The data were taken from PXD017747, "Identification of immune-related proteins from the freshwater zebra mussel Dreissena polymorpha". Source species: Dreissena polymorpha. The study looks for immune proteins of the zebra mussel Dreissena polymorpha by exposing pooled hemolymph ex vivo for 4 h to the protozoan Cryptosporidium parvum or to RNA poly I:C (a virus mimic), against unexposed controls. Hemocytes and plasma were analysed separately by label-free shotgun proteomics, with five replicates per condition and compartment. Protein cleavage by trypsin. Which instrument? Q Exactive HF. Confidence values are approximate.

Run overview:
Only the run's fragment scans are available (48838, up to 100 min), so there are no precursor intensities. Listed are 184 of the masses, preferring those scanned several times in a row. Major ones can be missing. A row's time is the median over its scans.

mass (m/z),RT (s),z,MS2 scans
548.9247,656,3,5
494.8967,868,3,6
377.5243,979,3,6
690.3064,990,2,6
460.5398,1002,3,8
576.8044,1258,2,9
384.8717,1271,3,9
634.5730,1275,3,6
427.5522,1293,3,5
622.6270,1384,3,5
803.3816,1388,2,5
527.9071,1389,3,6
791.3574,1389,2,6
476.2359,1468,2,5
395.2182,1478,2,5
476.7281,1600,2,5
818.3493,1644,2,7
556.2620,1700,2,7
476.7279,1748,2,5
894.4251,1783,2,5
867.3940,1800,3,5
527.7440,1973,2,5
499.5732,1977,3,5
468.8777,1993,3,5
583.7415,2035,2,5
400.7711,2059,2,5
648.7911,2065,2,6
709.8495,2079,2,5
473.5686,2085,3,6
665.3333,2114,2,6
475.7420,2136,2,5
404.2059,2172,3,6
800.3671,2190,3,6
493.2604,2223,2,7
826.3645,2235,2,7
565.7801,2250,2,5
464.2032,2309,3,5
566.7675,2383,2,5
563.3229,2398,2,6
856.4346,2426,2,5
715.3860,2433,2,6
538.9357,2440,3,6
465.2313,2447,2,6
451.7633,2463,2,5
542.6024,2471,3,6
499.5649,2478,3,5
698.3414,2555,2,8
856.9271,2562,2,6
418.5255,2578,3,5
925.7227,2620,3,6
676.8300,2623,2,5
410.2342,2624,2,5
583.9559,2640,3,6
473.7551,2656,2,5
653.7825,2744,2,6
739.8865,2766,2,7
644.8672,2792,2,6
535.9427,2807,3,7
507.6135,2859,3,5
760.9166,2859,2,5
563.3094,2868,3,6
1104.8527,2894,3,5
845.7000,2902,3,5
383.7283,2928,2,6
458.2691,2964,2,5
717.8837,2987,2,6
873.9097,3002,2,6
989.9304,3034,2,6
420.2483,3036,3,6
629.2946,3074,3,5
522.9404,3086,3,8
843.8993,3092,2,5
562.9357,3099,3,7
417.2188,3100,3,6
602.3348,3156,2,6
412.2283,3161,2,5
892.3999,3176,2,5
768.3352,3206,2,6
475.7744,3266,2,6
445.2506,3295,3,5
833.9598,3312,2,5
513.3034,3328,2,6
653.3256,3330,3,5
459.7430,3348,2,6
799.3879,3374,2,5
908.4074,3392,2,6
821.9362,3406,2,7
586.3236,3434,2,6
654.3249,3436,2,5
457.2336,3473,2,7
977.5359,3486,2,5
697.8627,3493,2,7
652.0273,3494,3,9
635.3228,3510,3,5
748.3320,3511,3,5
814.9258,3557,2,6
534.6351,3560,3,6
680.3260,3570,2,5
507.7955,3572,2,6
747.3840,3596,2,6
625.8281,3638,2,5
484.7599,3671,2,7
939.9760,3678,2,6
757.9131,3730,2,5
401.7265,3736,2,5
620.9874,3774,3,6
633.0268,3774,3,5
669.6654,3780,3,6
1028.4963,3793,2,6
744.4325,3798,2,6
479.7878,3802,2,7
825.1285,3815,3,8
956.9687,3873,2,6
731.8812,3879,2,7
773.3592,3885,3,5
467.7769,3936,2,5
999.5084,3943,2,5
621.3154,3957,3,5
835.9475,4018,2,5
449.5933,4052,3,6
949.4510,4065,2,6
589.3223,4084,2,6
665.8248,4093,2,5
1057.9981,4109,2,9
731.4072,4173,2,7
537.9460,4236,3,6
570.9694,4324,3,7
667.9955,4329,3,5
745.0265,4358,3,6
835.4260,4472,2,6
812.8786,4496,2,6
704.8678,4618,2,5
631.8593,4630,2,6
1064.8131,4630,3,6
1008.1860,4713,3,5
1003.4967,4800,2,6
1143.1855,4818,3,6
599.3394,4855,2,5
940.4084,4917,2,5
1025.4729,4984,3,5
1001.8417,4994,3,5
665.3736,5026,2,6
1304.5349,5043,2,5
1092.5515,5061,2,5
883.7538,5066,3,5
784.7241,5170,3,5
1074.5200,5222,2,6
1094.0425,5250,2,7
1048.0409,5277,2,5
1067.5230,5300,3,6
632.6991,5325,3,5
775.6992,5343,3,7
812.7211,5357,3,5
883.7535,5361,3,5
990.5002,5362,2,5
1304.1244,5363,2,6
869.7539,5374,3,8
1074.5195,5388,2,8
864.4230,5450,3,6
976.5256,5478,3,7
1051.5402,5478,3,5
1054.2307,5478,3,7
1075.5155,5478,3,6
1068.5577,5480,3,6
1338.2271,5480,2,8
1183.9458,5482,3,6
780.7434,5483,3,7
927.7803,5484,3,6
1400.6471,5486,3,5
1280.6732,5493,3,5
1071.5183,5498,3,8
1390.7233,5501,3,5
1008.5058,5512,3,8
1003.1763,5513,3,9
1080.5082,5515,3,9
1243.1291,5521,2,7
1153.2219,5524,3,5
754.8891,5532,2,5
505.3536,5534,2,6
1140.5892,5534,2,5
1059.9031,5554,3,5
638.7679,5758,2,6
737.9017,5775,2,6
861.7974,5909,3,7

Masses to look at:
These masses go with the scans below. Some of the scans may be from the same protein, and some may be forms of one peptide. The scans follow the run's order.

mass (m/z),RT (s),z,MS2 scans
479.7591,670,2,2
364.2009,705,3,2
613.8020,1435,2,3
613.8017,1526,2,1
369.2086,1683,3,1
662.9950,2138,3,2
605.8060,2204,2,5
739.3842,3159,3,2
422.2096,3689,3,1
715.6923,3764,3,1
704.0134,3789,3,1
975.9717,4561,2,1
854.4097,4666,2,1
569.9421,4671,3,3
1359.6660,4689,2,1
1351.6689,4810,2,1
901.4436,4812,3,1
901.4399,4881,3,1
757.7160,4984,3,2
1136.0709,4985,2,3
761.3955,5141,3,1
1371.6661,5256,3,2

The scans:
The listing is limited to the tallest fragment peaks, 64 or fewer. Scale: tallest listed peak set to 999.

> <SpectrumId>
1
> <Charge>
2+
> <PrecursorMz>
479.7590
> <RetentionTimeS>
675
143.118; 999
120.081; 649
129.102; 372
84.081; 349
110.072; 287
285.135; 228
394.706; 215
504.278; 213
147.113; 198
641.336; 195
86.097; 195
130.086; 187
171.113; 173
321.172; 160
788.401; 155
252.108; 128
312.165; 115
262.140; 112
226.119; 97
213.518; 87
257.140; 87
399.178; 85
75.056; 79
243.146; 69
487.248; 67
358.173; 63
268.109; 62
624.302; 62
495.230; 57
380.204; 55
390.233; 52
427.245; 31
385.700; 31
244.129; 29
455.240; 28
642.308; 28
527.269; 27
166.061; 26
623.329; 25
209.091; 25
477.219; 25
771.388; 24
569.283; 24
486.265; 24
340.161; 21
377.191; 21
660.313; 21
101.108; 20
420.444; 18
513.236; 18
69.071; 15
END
Candidate: GIFHNKDK (high, 99%)
Protein: Arginine kinase (DPMN_045310, A0A9D4I1A3)
Matched peaks:
mz,ion
84.081,immonium K-NH3
86.097,immonium L/I
101.108,immonium K
110.072,immonium H
120.081,immonium F
129.102,y1-H2O
130.086,y1-NH3
143.118,a2
147.113,y1
171.113,b2
243.146,int(NK)
244.129,y2-H2O
252.108,int(HN)
257.140,int(FH-CO)
262.140,y2
285.135,int(FH)
312.165,y5-H2O^2
321.172,y5^2
358.173,int(NKD)
380.204,int(HNK)
385.700,y6-H2O^2
390.233,y3
394.706,y6^2
399.178,int(FHN)
427.245,a4
455.240,b4
486.265,y4-H2O
487.248,y4-NH3
495.230,int(HNKD)
504.278,y4
527.269,int(FHNK)
569.283,b5
623.329,y5-H2O
641.336,y5
788.401,y6

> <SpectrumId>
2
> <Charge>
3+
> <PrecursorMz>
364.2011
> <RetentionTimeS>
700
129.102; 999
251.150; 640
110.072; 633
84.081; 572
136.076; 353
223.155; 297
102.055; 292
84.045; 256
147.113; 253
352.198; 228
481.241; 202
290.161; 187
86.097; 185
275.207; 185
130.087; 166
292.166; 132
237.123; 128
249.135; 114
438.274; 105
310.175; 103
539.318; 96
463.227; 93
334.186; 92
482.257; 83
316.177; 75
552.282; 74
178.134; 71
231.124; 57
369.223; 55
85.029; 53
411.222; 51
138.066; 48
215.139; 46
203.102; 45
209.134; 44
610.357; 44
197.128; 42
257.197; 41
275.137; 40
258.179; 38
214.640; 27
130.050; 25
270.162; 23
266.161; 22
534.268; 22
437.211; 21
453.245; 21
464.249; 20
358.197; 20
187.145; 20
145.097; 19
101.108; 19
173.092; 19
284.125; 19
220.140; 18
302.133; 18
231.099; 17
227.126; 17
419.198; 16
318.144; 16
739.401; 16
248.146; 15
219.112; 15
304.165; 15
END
Candidate: HLTEATYKK (high, 99%)
Protein: Arginine kinase (DPMN_045310, A0A9D4I1A3)
Matched peaks:
mz,ion
84.045,immonium E-H2O
84.081,immonium K-NH3
86.097,immonium L/I
101.108,immonium K
102.055,immonium E
110.072,immonium H
129.102,y1-H2O
130.087,y1-NH3
136.076,immonium Y
145.097,int(AT-CO)
147.113,y1
173.092,int(AT)
187.145,int(LT-CO)
197.128,int(LT-H2O)
203.102,int(TE-CO)
215.139,int(LT)
223.155,a2
231.099,int(TE)
251.150,b2
257.197,y2-H2O
258.179,y2-NH3
270.162,y4^2
275.207,y2
284.125,int(TEA-H2O)
292.166,int(YK)
302.133,int(TEA)
334.186,b3-H2O
352.198,b3
358.197,p-H2O^3
438.274,y3
453.245,a4
463.227,b4-H2O
464.249,int(ATYK)
481.241,b4
534.268,b5-H2O
539.318,y4
552.282,b5
610.357,y5
739.401,y6

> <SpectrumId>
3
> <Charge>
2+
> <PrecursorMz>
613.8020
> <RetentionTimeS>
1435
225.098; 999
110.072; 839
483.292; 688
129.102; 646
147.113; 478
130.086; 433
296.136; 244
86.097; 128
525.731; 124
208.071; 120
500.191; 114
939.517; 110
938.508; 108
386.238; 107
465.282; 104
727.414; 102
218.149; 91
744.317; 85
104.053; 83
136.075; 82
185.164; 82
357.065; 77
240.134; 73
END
Candidate: SHAGM(+15.99)PFPPAAK (high, 99%)
Protein: Arginine kinase (DPMN_045310, A0A9D4I1A3)
Matched peaks:
mz,ion
104.053,immonium M
110.072,immonium H
129.102,y1-H2O
130.086,y1-NH3
147.113,y1
218.149,y2
225.098,b2
240.134,int(PAA)
296.136,b3
386.238,y4
483.292,y5
500.191,b5
727.414,y7
744.317,b7
938.508,y10-CH4SO
939.517,y10-CH4SO 13C

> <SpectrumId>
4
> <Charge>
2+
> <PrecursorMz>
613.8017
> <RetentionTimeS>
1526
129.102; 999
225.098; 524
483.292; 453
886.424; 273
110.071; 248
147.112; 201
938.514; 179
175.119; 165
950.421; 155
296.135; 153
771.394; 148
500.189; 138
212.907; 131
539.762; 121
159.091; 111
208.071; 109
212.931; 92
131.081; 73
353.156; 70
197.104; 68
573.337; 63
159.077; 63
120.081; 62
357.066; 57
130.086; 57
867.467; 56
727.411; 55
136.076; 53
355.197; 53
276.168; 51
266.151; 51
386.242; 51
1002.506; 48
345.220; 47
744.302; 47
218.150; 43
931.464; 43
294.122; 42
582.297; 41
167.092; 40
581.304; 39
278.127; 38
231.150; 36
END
Same precursor as scan 3, but 2 min later. The peaks in common include scan 3's b2, b3, b5, y1, y2, y4, y5 and y7.
Candidate: SHAGM(+15.99)PFPPAAK (high, 99%)
Protein: Arginine kinase (DPMN_045310, A0A9D4I1A3)
Matched peaks:
mz,ion
110.071,immonium H
120.081,immonium F
129.102,y1-H2O
130.086,y1-NH3
147.112,y1
197.104,a2
218.150,y2
225.098,b2
266.151,int(PPA)
278.127,b3-H2O
296.135,b3
353.156,b4
386.242,y4
483.292,y5
500.189,b5
581.304,int(PFPPAA)
727.411,y7
867.467,y9-CH4SO
931.464,y9
938.514,y10-CH4SO
1002.506,y10

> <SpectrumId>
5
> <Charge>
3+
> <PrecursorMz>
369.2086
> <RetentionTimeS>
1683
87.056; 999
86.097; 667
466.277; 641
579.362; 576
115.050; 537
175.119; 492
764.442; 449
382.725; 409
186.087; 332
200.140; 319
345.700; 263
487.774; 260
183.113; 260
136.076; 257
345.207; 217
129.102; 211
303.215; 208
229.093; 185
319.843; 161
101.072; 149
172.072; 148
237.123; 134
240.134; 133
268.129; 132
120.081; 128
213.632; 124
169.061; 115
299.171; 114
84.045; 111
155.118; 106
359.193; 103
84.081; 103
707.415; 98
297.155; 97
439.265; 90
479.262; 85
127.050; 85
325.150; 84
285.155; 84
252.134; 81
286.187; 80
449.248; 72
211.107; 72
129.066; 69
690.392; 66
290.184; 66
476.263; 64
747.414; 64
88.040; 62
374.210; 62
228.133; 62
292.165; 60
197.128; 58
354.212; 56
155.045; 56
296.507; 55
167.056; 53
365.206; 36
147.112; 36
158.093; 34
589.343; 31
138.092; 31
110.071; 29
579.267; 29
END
Candidate: GGNLGQIYKR (high, 99%)
Protein: Arginine kinase (DPMN_045310, A0A9D4I1A3)
Matched peaks:
mz,ion
84.045,immonium Q-NH3
84.081,immonium K-NH3
86.097,immonium L/I
87.056,a2
101.072,immonium Q
115.050,b2
136.076,immonium Y
158.093,y1-NH3
172.072,int(GN)
175.119,y1
186.087,int(GQ)
200.140,int(NL-CO)
228.133,int(NL)
229.093,b3
285.155,int(GNL)
286.187,y2-NH3
290.184,y4^2
292.165,int(YK)
299.171,int(LGQ)
303.215,y2
325.150,b4-NH3
345.700,y5-NH3^2
354.212,y5^2
374.210,y6-NH3^2
382.725,y6^2
439.265,y7^2
449.248,y3-NH3
466.277,y3
487.774,y8-NH3^2
579.362,y4
690.392,y5-NH3
707.415,y5
747.414,y6-NH3
764.442,y6

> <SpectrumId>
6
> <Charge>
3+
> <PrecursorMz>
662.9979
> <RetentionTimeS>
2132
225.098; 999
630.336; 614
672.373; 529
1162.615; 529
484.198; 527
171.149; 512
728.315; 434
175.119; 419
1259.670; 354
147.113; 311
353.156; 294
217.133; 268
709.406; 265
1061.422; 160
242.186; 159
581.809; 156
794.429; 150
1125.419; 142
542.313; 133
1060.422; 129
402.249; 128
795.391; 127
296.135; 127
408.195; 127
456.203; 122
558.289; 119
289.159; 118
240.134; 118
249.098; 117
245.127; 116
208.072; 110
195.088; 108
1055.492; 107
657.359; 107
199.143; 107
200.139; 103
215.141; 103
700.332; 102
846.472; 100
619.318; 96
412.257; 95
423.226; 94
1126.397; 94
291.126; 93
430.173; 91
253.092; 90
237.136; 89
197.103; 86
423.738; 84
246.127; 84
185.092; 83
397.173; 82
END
Compared with scan 3, this peptide measures about 760.38 Da heavier. The peaks in common include that scan's b2, b3 and y1.
Candidate: SHAGMPFPPAAKKEDFEK (high, 99%)
Protein: Arginine kinase (DPMN_045310, A0A9D4I1A3)
Matched peaks:
mz,ion
147.113,y1
197.103,a2
200.139,int(AK)
217.133,int(PF-CO)
225.098,b2
240.134,int(PAA)
245.127,int(PF)
291.126,b6^2
296.135,b3
353.156,b4
423.226,y3
456.203,a5
484.198,b5
581.809,y10^2
630.336,y11^2
728.315,b7
795.391,y6
1162.615,y10
1259.670,y11

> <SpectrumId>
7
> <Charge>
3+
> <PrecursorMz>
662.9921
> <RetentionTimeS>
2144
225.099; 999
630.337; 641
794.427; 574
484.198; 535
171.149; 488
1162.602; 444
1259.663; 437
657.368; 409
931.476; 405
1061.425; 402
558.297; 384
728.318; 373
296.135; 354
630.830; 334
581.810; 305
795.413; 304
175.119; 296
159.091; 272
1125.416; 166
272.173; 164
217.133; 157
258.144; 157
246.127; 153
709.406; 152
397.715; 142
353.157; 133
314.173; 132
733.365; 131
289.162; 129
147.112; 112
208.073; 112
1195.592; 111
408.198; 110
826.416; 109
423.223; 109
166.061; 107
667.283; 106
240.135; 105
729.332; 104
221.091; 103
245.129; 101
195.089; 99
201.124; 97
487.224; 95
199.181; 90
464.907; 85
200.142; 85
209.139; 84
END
Same precursor as scan 6 and at about the same time. Recurring here: that scan's b5, b7, y1, y3, y10, y10^2, y11 and y11^2.
Candidate: SHAGMPFPPAAKKEDFEK (fairly high, 90%)
Protein: Arginine kinase (DPMN_045310, A0A9D4I1A3)
Matched peaks:
mz,ion
147.112,y1
217.133,int(PF-CO)
225.099,b2
240.135,int(PAA)
245.129,int(PF)
258.144,y2-H2O
296.135,b3
353.157,b4
423.223,y3
484.198,b5
581.810,y10^2
630.337,y11^2
728.318,b7
1162.602,y10
1259.663,y11

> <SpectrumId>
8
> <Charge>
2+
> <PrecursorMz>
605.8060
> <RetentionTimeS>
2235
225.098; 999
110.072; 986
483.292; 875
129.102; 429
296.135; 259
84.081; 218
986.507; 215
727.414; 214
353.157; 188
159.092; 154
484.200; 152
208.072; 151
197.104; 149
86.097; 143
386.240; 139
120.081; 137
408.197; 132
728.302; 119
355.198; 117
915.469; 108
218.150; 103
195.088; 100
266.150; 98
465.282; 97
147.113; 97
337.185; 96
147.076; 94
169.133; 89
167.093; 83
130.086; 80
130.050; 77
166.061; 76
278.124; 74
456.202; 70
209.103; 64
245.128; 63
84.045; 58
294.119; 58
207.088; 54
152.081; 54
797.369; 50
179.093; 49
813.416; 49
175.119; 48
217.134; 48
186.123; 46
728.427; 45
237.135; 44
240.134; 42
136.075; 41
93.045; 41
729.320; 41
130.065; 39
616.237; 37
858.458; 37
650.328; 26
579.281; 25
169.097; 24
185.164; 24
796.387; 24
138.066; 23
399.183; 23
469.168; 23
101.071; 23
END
Relative to scan 4, the neutral mass is about 15.99 Da lighter. Shared peaks include that scan's b2, b3, b4, y1, y2, y4, y5 and y7. Shifted by that mass: that scan's b5 to 484.200, y9 to 915.469, y10 to 986.507.
Candidate: SHAGMPFPPAAK (high, 99%)
Protein: Arginine kinase (DPMN_045310, A0A9D4I1A3)
Matched peaks:
mz,ion
84.081,immonium K-NH3
110.072,immonium H
120.081,immonium F
129.102,y1-H2O
130.086,y1-NH3
147.113,y1
169.097,int(PA)
197.104,a2
207.088,b2-H2O
209.103,int(HA)
217.134,int(PF-CO)
218.150,y2
225.098,b2
240.134,int(PAA)
245.128,int(PF)
266.150,int(PPA)
278.124,b3-H2O
296.135,b3
337.185,int(PPAA)
353.157,b4
386.240,y4
456.202,a5
483.292,y5
484.200,b5
727.414,y7
858.458,y8
915.469,y9
986.507,y10

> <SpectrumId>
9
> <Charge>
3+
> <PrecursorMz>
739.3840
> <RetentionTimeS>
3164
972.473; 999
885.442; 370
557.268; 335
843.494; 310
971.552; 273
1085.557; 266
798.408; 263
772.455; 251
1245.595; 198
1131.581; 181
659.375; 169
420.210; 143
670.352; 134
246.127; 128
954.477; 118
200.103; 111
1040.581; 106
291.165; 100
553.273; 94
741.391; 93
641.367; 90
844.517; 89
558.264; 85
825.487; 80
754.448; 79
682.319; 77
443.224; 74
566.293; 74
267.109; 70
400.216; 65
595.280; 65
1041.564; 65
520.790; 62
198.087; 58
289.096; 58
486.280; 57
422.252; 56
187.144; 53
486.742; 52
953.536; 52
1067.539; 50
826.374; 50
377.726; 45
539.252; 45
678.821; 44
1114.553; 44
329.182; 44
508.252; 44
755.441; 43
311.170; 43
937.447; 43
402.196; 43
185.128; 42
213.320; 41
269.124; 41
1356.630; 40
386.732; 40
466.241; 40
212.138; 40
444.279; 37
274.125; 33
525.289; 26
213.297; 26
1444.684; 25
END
Candidate: KTTLGGTLAQC(+57.02)ISSGALHEGSK (high, 99%)
Protein: Arginine kinase (DPMN_045310, A0A9D4I1A3)
Matched peaks:
mz,ion
185.128,int(LA)
200.103,int(AQ)
212.138,b2-H2O
246.127,int(C(+57.02)I-CO)
267.109,int(HE)
274.125,int(C(+57.02)I)
289.096,int(QC(+57.02))
291.165,y3
329.182,int(TLGG)
377.726,b8-H2O^2
386.732,b8^2
402.196,y4-H2O
420.210,y4
422.252,b9^2
443.224,y9^2
444.279,b4
486.280,b10^2
486.742,y10^2
539.252,y5-H2O
557.268,y5
566.293,b11^2
641.367,b7-H2O
659.375,b7
670.352,y6
678.821,y13-NH3^2
741.391,y7
754.448,b8-H2O
772.455,b8
798.408,y8
825.487,b9-H2O
843.494,b9
885.442,y9
953.536,b10-H2O
971.552,b10
972.473,y10
1067.539,y11-H2O
1085.557,y11
1114.553,b11-NH3
1131.581,b11
1245.595,y12
1356.630,y13-NH3
1444.684,y14

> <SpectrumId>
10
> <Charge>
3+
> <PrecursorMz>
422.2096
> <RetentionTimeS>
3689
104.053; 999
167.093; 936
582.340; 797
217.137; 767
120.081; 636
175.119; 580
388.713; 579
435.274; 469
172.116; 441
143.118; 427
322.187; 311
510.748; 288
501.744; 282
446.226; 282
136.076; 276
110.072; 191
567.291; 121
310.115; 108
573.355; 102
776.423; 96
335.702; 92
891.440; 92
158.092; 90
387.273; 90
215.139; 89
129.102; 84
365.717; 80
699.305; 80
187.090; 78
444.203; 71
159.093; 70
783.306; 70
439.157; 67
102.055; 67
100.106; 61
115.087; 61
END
Candidate: MIEDH(+57.02)FLFR (fairly high, 90%)
Protein: Arginine kinase (DPMN_045310, A0A9D4I1A3)
Matched peaks:
mz,ion
102.055,immonium E
104.053,immonium M
110.072,immonium H
120.081,immonium F
158.092,y1-NH3
175.119,y1
217.137,a2
310.115,int(DH(+57.02))
322.187,y2
388.713,y5^2
435.274,y3
439.157,int(EDH(+57.02))
446.226,y6^2
501.744,y7-H2O^2
510.748,y7^2
567.291,y8^2
582.340,y4
776.423,y5
891.440,y6

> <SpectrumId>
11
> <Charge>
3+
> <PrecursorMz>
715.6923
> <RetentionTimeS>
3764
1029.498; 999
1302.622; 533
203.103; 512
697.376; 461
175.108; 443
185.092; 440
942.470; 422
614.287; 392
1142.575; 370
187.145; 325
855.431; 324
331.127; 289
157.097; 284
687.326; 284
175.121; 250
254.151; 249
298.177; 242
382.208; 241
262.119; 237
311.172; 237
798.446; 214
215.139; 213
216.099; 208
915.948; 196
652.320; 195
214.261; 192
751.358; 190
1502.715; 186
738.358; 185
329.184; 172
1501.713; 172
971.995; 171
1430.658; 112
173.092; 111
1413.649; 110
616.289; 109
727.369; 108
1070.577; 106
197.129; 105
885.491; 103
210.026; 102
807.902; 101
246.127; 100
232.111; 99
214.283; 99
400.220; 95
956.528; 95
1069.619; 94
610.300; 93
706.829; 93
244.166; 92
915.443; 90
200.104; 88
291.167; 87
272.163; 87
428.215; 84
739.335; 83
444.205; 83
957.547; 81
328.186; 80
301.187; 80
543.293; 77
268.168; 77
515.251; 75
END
Candidate: TTLGGTLAQC(+57.02)ISSGALH(+57.02)EGSK (medium, 65%); TTLGGTLAQC(+57.02)ISSGALHE(+57.02)GSK (very low, 5%)
The doubt is over which residue is modified.
Protein: Arginine kinase (DPMN_045310, A0A9D4I1A3), if the peptide is right
Matched peaks (best match):
mz,ion
175.108,a2
185.092,b2-H2O
187.145,int(TL-CO)
197.129,int(TL-H2O)
200.104,int(AQ)
203.103,b2
215.139,int(TL)
216.099,int(GGT)
254.151,int(TLG-H2O)
272.163,int(TLG)
291.167,y3
298.177,b3-H2O
329.184,int(TLGG)
428.215,y8^2
515.251,y10^2
614.287,y5
697.376,b8-H2O
706.829,y13-H2O^2
727.369,y6
751.358,y14^2
807.902,y15^2
855.431,y8
915.443,y18^2
915.948,y18^2 13C
942.470,y9
971.995,y19^2
1029.498,y10
1142.575,y11
1302.622,y12
1413.649,y13-NH3
1430.658,y13
1501.713,y14
1502.715,y14 13C

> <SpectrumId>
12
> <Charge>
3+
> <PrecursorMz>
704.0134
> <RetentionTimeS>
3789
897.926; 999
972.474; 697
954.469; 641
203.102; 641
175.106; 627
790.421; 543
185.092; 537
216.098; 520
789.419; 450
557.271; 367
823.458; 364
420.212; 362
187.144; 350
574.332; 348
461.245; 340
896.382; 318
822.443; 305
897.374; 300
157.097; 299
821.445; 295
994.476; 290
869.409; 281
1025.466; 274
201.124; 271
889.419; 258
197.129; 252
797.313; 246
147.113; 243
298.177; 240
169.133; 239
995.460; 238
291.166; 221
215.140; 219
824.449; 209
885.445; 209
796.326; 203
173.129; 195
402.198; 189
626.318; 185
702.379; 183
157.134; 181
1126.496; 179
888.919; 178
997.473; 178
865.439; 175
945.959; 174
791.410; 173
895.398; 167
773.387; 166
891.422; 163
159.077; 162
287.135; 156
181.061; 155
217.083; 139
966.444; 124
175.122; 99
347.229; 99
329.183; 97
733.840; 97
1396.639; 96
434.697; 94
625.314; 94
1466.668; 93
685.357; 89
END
Candidate: none found

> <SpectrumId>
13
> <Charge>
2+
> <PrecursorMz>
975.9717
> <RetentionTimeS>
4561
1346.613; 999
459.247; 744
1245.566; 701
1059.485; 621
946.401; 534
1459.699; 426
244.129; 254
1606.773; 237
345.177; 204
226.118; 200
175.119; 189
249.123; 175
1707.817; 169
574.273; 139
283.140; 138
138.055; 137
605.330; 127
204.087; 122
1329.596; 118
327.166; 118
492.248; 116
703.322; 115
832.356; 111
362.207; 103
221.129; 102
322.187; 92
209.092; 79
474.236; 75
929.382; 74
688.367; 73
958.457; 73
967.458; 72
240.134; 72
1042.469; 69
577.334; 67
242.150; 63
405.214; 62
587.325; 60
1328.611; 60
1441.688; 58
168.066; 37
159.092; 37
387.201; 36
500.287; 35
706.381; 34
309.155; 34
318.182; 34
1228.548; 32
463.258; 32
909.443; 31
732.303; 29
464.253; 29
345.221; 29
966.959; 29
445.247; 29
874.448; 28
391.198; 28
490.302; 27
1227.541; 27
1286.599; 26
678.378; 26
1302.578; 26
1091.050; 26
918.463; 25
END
Candidate: DKTFLTWLNEEDHFR (high, 99%)
Protein: Arginine kinase (DPMN_045310, A0A9D4I1A3)
Matched peaks:
mz,ion
159.092,immonium W
175.119,y1
221.129,int(TF-CO)
226.118,b2-H2O
244.129,b2
249.123,int(TF)
322.187,y2
327.166,b3-H2O
345.177,b3
362.207,int(TFL)
459.247,y3
463.258,int(TFLT)
464.253,a4
474.236,b4-H2O
490.302,int(KTFL)
492.248,b4
574.273,y4
577.334,a5
587.325,b5-H2O
605.330,b5
678.378,a6
688.367,b6-H2O
703.322,y5
706.381,b6
832.356,y6
874.448,b7-H2O
909.443,y14-H2O^2
918.463,y14^2
929.382,y7-NH3
946.401,y7
966.959,p-H2O^2
967.458,p-NH3^2
1042.469,y8-NH3
1059.485,y8
1228.548,y9-NH3
1245.566,y9
1328.611,y10-H2O
1329.596,y10-NH3
1346.613,y10
1441.688,y11-H2O
1459.699,y11
1606.773,y12
1707.817,y13

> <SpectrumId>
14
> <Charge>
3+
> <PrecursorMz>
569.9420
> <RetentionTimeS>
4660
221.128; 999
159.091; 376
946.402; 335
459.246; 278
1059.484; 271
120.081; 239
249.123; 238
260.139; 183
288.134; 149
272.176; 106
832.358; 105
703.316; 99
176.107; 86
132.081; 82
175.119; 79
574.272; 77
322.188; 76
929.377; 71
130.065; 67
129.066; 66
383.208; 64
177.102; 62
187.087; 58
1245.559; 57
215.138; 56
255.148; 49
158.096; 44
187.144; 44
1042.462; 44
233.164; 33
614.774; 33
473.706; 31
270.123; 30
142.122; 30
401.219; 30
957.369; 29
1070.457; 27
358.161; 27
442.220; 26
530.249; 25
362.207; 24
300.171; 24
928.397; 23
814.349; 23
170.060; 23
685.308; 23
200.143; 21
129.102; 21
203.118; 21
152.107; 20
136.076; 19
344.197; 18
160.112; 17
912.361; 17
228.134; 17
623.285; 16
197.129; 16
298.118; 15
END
Relative to scan 13, the neutral mass is about 243.12 Da lighter. The peaks in common include scan 13's y2, y3, y4, y5, y6, y7, y8 and y9. Moved by the same mass: scan 13's b4 to 249.123 (b2 here), b5 to 362.207 (b3 here).
Candidate: TFLTWLNEEDHFR (high, 99%)
Protein: Arginine kinase (DPMN_045310, A0A9D4I1A3)
Matched peaks:
mz,ion
120.081,immonium F
159.091,immonium W
175.119,y1
187.144,int(LT-CO)
197.129,int(LT-H2O)
215.138,int(LT)
221.128,a2
228.134,int(LN)
249.123,b2
260.139,int(TW-CO)
270.123,int(TW-H2O)
272.176,int(WL-CO)
288.134,int(TW)
300.171,int(WL)
322.188,y2
344.197,b3-H2O
362.207,b3
383.208,int(LTW-H2O)
401.219,int(LTW)
442.220,y3-NH3
459.246,y3
473.706,y7^2
530.249,y8^2
574.272,y4
614.774,y9-NH3^2
623.285,y9^2
685.308,y5-H2O
703.316,y5
814.349,y6-H2O
832.358,y6
928.397,y7-H2O
929.377,y7-NH3
946.402,y7
1042.462,y8-NH3
1059.484,y8
1245.559,y9

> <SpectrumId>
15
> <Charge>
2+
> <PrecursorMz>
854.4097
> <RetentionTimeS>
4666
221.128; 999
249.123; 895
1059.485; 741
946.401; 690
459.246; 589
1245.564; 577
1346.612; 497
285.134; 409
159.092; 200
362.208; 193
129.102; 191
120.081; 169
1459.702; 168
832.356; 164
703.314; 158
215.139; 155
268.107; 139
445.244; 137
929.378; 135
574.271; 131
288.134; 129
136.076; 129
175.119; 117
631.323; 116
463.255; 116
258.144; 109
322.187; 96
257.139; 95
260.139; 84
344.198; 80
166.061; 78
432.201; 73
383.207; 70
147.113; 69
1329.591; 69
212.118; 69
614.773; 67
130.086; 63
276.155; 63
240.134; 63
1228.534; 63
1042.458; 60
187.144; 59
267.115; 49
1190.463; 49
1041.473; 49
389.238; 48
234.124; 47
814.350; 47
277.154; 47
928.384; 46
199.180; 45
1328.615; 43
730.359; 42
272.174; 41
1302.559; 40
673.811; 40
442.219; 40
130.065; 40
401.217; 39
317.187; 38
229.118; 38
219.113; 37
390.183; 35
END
Same neutral mass as scan 14, at another charge and at about the same time. Recurring here: that scan's y2, y3, y4, y5, y6, y7, y8 and y9.
Candidate: TFLTWLNEEDHFR (high, 99%)
Protein: Arginine kinase (DPMN_045310, A0A9D4I1A3)
Matched peaks:
mz,ion
120.081,immonium F
159.092,immonium W
175.119,y1
187.144,int(LT-CO)
215.139,int(LT)
221.128,a2
249.123,b2
257.139,int(HF-CO)
260.139,int(TW-CO)
285.134,int(HF)
288.134,int(TW)
322.187,y2
344.198,b3-H2O
362.208,b3
383.207,int(LTW-H2O)
401.217,int(LTW)
442.219,y3-NH3
445.244,b4-H2O
459.246,y3
463.255,b4
574.271,y4
614.773,y9-NH3^2
631.323,b5-H2O
673.811,y10^2
703.314,y5
814.350,y6-H2O
832.356,y6
928.384,y7-H2O
929.378,y7-NH3
946.401,y7
1041.473,y8-H2O
1042.458,y8-NH3
1059.485,y8
1228.534,y9-NH3
1245.564,y9
1329.591,y10-NH3
1346.612,y10
1459.702,y11

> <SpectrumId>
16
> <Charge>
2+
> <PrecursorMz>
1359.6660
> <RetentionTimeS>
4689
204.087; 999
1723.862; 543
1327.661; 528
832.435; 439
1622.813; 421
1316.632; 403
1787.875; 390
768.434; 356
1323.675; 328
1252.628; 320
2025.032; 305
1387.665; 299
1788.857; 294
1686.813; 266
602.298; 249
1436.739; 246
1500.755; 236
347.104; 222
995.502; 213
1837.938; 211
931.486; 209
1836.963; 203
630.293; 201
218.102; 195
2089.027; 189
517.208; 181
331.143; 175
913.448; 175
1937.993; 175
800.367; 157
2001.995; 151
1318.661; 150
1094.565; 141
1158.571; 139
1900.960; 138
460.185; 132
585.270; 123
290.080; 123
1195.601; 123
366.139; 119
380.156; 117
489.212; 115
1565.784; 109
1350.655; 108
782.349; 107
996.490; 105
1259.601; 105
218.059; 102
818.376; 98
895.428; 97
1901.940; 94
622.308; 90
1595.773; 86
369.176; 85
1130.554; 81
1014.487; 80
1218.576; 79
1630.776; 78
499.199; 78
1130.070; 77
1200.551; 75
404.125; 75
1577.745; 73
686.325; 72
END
Candidate: LGC(+57.02)EGLSTLTGELAGTYYPLRGM(+15.99)DK (high, 99%)
Protein: Arginine kinase (DPMN_045310, A0A9D4I1A3)
Matched peaks:
mz,ion
331.143,b3
347.104,int(GC(+57.02)E)
404.125,int(GC(+57.02)EG)
460.185,b4
489.212,a5
499.199,b5-H2O
517.208,b5
602.298,a6
622.308,y5
630.293,b6
768.434,y7-CH4SO
800.367,b8-H2O
818.376,b8
832.435,y7
913.448,b9-H2O
995.502,y8
1014.487,b10-H2O
1094.565,y9-CH4SO
1130.070,y21^2
1158.571,y9
1200.551,b12-H2O
1218.576,b12
1252.628,y11-CH4SO
1259.601,y10
1316.632,y11
1323.675,y12-CH4SO
1327.661,p-CH4SO^2
1350.655,p-H2O^2
1387.665,y12
1500.755,y13
1622.813,y15-CH4SO
1686.813,y15
1723.862,y16-CH4SO
1787.875,y16
1836.963,y17-CH4SO
1900.960,y17
1937.993,y18-CH4SO
2001.995,y18
2025.032,y19-CH4SO
2089.027,y19

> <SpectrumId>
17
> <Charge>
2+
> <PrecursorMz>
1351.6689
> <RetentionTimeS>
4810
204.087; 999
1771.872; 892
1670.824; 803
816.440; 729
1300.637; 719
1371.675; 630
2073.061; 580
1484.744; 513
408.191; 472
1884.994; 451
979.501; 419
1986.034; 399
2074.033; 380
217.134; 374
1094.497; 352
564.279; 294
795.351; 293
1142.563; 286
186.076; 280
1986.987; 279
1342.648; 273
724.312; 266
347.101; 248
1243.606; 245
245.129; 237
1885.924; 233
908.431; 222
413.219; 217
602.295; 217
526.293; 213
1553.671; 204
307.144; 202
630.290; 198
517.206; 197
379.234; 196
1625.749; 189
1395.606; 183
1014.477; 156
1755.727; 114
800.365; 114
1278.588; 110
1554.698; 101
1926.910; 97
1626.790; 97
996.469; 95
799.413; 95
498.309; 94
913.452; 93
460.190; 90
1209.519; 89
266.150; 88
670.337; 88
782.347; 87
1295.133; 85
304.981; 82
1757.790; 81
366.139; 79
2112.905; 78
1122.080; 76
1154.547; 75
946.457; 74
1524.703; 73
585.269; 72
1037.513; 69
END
Against scan 16, this peptide measures about 15.99 Da lighter. The peaks in common include scan 16's b4, b5 and b6. Moved by the same mass: scan 16's y7 to 816.440, y8 to 979.501, y9 to 1142.563, y10 to 1243.606, y11 to 1300.637.
Candidate: LGC(+57.02)EGLSTLTGELAGTYYPLRGMDK (high, 99%)
Protein: Arginine kinase (DPMN_045310, A0A9D4I1A3)
Matched peaks:
mz,ion
347.101,int(GC(+57.02)E)
460.190,b4
517.206,b5
602.295,a6
630.290,b6
670.337,int(PLRGMD)
799.413,y7-NH3
800.365,b8-H2O
816.440,y7
913.452,b9-H2O
979.501,y8
1014.477,b10-H2O
1122.080,y21^2
1142.563,y9
1243.606,y10
1278.588,b24^2
1295.133,y24^2
1300.637,y11
1342.648,p-H2O^2
1371.675,y12
1484.744,y13
1670.824,y15
1771.872,y16
1986.034,y18
2073.061,y19

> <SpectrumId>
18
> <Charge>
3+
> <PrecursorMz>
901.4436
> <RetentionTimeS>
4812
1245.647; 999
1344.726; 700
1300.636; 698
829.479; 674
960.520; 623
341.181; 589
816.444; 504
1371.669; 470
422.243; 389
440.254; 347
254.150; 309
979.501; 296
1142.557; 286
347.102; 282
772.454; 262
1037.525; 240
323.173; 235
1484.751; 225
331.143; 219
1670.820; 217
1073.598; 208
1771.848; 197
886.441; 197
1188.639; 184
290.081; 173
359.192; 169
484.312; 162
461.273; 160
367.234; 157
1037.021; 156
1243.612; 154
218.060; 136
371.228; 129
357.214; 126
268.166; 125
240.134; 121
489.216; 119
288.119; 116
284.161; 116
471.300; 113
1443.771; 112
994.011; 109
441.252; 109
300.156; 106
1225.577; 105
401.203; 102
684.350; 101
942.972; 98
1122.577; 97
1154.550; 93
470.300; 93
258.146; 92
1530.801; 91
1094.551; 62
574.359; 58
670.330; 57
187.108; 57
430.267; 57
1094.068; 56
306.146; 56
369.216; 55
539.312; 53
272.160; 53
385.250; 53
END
The same neutral mass as scan 17, at another charge and at about the same time. Shared peaks include scan 17's y8, y9, y10, y11, y12, y13, y15 and y16.
Candidate: LGC(+57.02)EGLSTLTGELAGTYYPLRGMDK (high, 99%)
Protein: Arginine kinase (DPMN_045310, A0A9D4I1A3)
Matched peaks:
mz,ion
240.134,int(GLS-H2O)
258.146,int(GLS)
288.119,int(TGE)
300.156,int(EGL)
331.143,b3
347.102,int(GC(+57.02)E)
401.203,int(LTGE)
670.330,int(PLRGMD)
816.444,y7
886.441,y16^2
942.972,y17^2
979.501,y8
1037.021,y19^2
1037.525,y19^2 13C
1142.557,y9
1243.612,y10
1300.636,y11
1371.669,y12
1484.751,y13
1670.820,y15
1771.848,y16
Probably co-isolated: ATVSVVGDIMGPTLSNLK (2+), giving b3 272.160, b4 359.192, y4 461.273, y5 574.359, y7 772.454, y8 829.479, y9 960.520, y10 1073.598, y12 1245.647, y13 1344.726

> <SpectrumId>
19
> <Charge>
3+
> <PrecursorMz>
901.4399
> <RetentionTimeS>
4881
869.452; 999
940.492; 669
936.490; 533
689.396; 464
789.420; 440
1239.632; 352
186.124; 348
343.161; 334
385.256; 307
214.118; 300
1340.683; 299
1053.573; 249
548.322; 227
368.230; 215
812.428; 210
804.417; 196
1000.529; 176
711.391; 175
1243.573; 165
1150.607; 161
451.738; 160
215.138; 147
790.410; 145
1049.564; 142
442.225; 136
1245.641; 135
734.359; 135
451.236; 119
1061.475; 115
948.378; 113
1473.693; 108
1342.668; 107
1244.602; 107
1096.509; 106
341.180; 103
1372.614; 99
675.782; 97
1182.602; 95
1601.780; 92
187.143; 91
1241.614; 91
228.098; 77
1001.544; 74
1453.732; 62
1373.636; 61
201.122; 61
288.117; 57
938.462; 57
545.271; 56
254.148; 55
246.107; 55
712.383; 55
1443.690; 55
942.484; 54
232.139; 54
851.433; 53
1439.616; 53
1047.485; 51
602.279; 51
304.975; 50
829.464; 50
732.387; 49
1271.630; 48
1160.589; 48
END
Candidate: MEK(+43.01)LGC(+57.02)EGLSTLTGELAGTYYPLR (medium, 80%); (+43.01)-MEKLGC(+57.02)EGLSTLTGELAGTYYPLR (very low, 5%)
The doubt is over which residue is modified.
Protein: Arginine kinase (DPMN_045310, A0A9D4I1A3)
Matched peaks (best match):
mz,ion
288.117,int(TGE)
368.230,y3-NH3
385.256,y3
545.271,b4
548.322,y4
711.391,y5
812.428,y6
851.433,y7-H2O
869.452,y7
940.492,y8
948.378,b8
1053.573,y9
1061.475,b9
1182.602,y10
1239.632,y11
1340.683,y12

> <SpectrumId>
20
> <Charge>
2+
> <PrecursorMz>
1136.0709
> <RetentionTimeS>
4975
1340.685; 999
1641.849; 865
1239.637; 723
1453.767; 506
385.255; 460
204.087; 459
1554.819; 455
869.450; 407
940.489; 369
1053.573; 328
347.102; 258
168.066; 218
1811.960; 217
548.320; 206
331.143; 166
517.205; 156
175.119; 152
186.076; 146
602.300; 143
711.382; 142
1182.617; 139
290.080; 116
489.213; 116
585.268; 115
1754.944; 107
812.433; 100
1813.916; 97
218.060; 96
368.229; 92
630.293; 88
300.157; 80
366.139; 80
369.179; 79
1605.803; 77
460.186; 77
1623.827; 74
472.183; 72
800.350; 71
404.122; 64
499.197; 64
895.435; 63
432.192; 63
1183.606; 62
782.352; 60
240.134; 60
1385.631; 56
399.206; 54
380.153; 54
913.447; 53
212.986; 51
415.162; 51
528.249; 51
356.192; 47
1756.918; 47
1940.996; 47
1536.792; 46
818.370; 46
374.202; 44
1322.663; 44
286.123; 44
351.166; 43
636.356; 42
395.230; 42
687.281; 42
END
Relative to scan 18, the neutral mass is about 431.18 Da lighter. Shared peaks include that scan's b3. Moved by the same mass: scan 18's y7 to 385.255 (y3 here), y8 to 548.320 (y4 here), y9 to 711.382 (y5 here), y10 to 812.433 (y6 here), y11 to 869.450 (y7 here).
Candidate: LGC(+57.02)EGLSTLTGELAGTYYPLR (high, 99%)
Protein: Arginine kinase (DPMN_045310, A0A9D4I1A3)
Matched peaks:
mz,ion
175.119,y1
218.060,int(GC(+57.02))
290.080,int(C(+57.02)E)
300.157,int(EGL)
331.143,b3
347.102,int(GC(+57.02)E)
368.229,y3-NH3
385.255,y3
404.122,int(GC(+57.02)EG)
432.192,a4
460.186,b4
489.213,a5
499.197,b5-H2O
517.205,b5
548.320,y4
602.300,a6
630.293,b6
711.382,y5
812.433,y6
818.370,b8
869.450,y7
913.447,b9-H2O
940.489,y8
1053.573,y9
1182.617,y10
1239.637,y11
1322.663,y12-H2O
1340.685,y12
1453.767,y13
1554.819,y14
1623.827,y15-H2O
1641.849,y15
1754.944,y16
1811.960,y17
1940.996,y18

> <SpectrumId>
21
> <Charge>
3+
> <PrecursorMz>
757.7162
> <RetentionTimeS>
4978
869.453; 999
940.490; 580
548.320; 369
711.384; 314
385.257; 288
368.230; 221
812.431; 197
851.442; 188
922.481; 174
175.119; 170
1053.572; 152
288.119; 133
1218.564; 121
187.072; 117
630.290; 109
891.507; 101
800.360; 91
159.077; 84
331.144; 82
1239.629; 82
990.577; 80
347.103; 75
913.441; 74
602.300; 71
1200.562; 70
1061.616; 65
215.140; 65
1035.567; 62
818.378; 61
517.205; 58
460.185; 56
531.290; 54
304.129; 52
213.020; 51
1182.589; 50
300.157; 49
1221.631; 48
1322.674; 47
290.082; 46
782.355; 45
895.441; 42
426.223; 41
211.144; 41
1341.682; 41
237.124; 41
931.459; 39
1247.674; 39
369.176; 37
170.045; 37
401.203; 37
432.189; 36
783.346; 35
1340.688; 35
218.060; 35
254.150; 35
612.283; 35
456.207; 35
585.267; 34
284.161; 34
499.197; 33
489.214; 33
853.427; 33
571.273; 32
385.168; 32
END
The same neutral mass as scan 20, in a different charge state and at about the same time. Shared peaks include scan 20's y4, y5, y6, y7, y8, y9, y11 and y12.
Candidate: LGC(+57.02)EGLSTLTGELAGTYYPLR (high, 99%)
Protein: Arginine kinase (DPMN_045310, A0A9D4I1A3)
Matched peaks:
mz,ion
159.077,int(TG)
175.119,y1
187.072,int(EG)
211.144,int(PL)
215.140,int(TL)
218.060,int(GC(+57.02))
288.119,int(TGE)
290.082,int(C(+57.02)E)
300.157,int(EGL)
331.144,b3
347.103,int(GC(+57.02)E)
368.230,y3-NH3
385.257,y3
401.203,int(LTGE)
426.223,y7-H2O^2
432.189,a4
460.185,b4
489.214,a5
499.197,b5-H2O
517.205,b5
531.290,y4-NH3
548.320,y4
602.300,a6
612.283,b6-H2O
630.290,b6
711.384,y5
800.360,b8-H2O
812.431,y6
818.378,b8
851.442,y7-H2O
869.453,y7
913.441,b9-H2O
922.481,y8-H2O
931.459,b9
940.490,y8
1035.567,y9-H2O
1053.572,y9
1200.562,b12-H2O
1218.564,b12
1221.631,y11-H2O
1239.629,y11
1322.674,y12-H2O
1340.688,y12
1341.682,y12 13C

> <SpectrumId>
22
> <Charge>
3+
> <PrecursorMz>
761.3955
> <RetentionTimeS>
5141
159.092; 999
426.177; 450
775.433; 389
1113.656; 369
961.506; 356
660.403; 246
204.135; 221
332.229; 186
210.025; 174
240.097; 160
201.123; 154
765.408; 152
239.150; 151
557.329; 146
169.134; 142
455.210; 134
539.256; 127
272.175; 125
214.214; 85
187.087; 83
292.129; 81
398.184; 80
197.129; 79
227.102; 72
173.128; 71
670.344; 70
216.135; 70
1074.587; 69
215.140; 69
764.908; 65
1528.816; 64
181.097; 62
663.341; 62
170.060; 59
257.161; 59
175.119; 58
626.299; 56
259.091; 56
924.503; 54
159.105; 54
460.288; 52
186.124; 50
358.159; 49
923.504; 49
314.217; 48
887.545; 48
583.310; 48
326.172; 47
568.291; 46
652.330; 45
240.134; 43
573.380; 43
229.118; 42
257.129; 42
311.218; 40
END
Candidate: (-17.03)-QQWISKPVEELWDSLQKGK (high, 99%)
Protein: Arginine kinase (DPMN_045310, A0A9D4I1A3)
Matched peaks:
mz,ion
159.092,immonium W
169.134,int(PV-CO)
173.128,int(IS-CO)
186.124,y2-H2O
197.129,int(PV)
201.123,int(IS)
204.135,y2
216.135,int(SK)
229.118,int(VE)
240.097,b2
257.161,int(QK)
259.091,int(EE)
314.217,y3-H2O
326.172,int(PVE)
332.229,y3
358.159,int(VEE)
398.184,a3
426.177,b3
455.210,int(PVEE)
460.288,y4
539.256,b4
573.380,y5
626.299,b5
652.330,b11-H2O^2
660.403,y6
764.908,y13^2
775.433,y7
961.506,y8
1074.587,y9
1528.816,y13

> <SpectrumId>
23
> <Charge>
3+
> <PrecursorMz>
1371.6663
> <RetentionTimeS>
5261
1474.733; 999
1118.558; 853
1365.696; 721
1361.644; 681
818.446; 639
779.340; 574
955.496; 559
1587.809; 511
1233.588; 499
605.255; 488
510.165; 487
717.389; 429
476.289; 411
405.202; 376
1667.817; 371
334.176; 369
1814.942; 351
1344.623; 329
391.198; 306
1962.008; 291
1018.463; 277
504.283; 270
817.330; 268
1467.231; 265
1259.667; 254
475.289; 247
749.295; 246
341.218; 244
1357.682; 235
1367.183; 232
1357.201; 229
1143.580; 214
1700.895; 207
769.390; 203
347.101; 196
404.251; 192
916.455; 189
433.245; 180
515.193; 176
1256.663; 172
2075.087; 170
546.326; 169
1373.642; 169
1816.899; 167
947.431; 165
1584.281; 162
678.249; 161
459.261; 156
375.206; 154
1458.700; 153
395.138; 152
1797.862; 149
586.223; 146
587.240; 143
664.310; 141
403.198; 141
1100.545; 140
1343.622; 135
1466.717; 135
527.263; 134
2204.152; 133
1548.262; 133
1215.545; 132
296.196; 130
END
Candidate: VGIYAC(+57.02)DPAAYSDPDWKELFNLIIQDYHTGNAAGTVK (high, 99%)
Protein: Arginine kinase (DPMN_045310, A0A9D4I1A3)
Matched peaks:
mz,ion
334.176,int(GIY)
341.218,int(NLI)
347.101,int(AC(+57.02)D)
375.206,int(LFN)
395.138,int(YAC(+57.02))
403.198,int(PAAY)
404.251,y4
433.245,b4
475.289,y5
476.289,a5
504.283,b5
510.165,int(YAC(+57.02)D)
527.263,int(PDWK)
546.326,y6
605.255,int(PAAYSD)
664.310,b6
717.389,y8
769.390,int(PDWKEL)
779.340,b7
818.446,y9
947.431,b9
955.496,y10
1018.463,b10
1100.545,y11-H2O
1118.558,y11
1233.588,y12
1259.667,y22^2
1343.622,y13-H2O
1344.623,y13-NH3
1361.644,y13
1365.696,y24^2
1466.717,y26^2
1467.231,y26^2 13C
1474.733,y14
1548.262,y27^2
1587.809,y15
1667.817,y30^2
1700.895,y16
1814.942,y17
1962.008,y18
2075.087,y19
2204.152,y20

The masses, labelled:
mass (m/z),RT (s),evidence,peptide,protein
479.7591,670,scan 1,GIFHNKDK,Arginine kinase (A0A9D4I1A3)
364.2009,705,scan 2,HLTEATYKK,Arginine kinase (A0A9D4I1A3)
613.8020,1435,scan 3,SHAGM(+15.99)PFPPAAK,Arginine kinase (A0A9D4I1A3)
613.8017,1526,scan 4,SHAGM(+15.99)PFPPAAK,Arginine kinase (A0A9D4I1A3)
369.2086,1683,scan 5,GGNLGQIYKR,Arginine kinase (A0A9D4I1A3)
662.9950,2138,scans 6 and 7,SHAGMPFPPAAKKEDFEK,Arginine kinase (A0A9D4I1A3)
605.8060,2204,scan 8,SHAGMPFPPAAK,Arginine kinase (A0A9D4I1A3)
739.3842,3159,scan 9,KTTLGGTLAQC(+57.02)ISSGALHEGSK,Arginine kinase (A0A9D4I1A3)
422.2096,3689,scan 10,MIEDH(+57.02)FLFR,Arginine kinase (A0A9D4I1A3)
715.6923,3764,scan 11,TTLGGTLAQC(+57.02)ISSGALH(+57.02)EGSK (uncertain),"Arginine kinase (A0A9D4I1A3), if the peptide is right"
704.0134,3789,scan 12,not assigned,-
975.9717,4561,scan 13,DKTFLTWLNEEDHFR,Arginine kinase (A0A9D4I1A3)
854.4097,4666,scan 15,TFLTWLNEEDHFR,Arginine kinase (A0A9D4I1A3)
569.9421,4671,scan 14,TFLTWLNEEDHFR,Arginine kinase (A0A9D4I1A3)
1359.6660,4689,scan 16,LGC(+57.02)EGLSTLTGELAGTYYPLRGM(+15.99)DK,Arginine kinase (A0A9D4I1A3)
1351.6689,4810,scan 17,LGC(+57.02)EGLSTLTGELAGTYYPLRGMDK,Arginine kinase (A0A9D4I1A3)
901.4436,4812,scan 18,LGC(+57.02)EGLSTLTGELAGTYYPLRGMDK,Arginine kinase (A0A9D4I1A3)
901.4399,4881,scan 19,MEK(+43.01)LGC(+57.02)EGLSTLTGELAGTYYPLR (site uncertain),Arginine kinase (A0A9D4I1A3)
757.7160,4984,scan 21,LGC(+57.02)EGLSTLTGELAGTYYPLR,Arginine kinase (A0A9D4I1A3)
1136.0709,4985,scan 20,LGC(+57.02)EGLSTLTGELAGTYYPLR,Arginine kinase (A0A9D4I1A3)
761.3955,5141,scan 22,(-17.03)-QQWISKPVEELWDSLQKGK,Arginine kinase (A0A9D4I1A3)
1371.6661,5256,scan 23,VGIYAC(+57.02)DPAAYSDPDWKELFNLIIQDYHTGNAAGTVK,Arginine kinase (A0A9D4I1A3)

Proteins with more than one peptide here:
- Scans 1, 2, 3, 4, 5, 6, 7, 8, 9, 10, 13, 14, 15, 16, 17, 18, 19, 20, 21, 22 and 23: 14 peptides of Arginine kinase (DPMN_045310, A0A9D4I1A3). These scans cover residues 51-69, 77-85, 90-148, 183-228, 234-242, 262-282 and 289-298 of its 765 residues. Scan 11 may belong here too.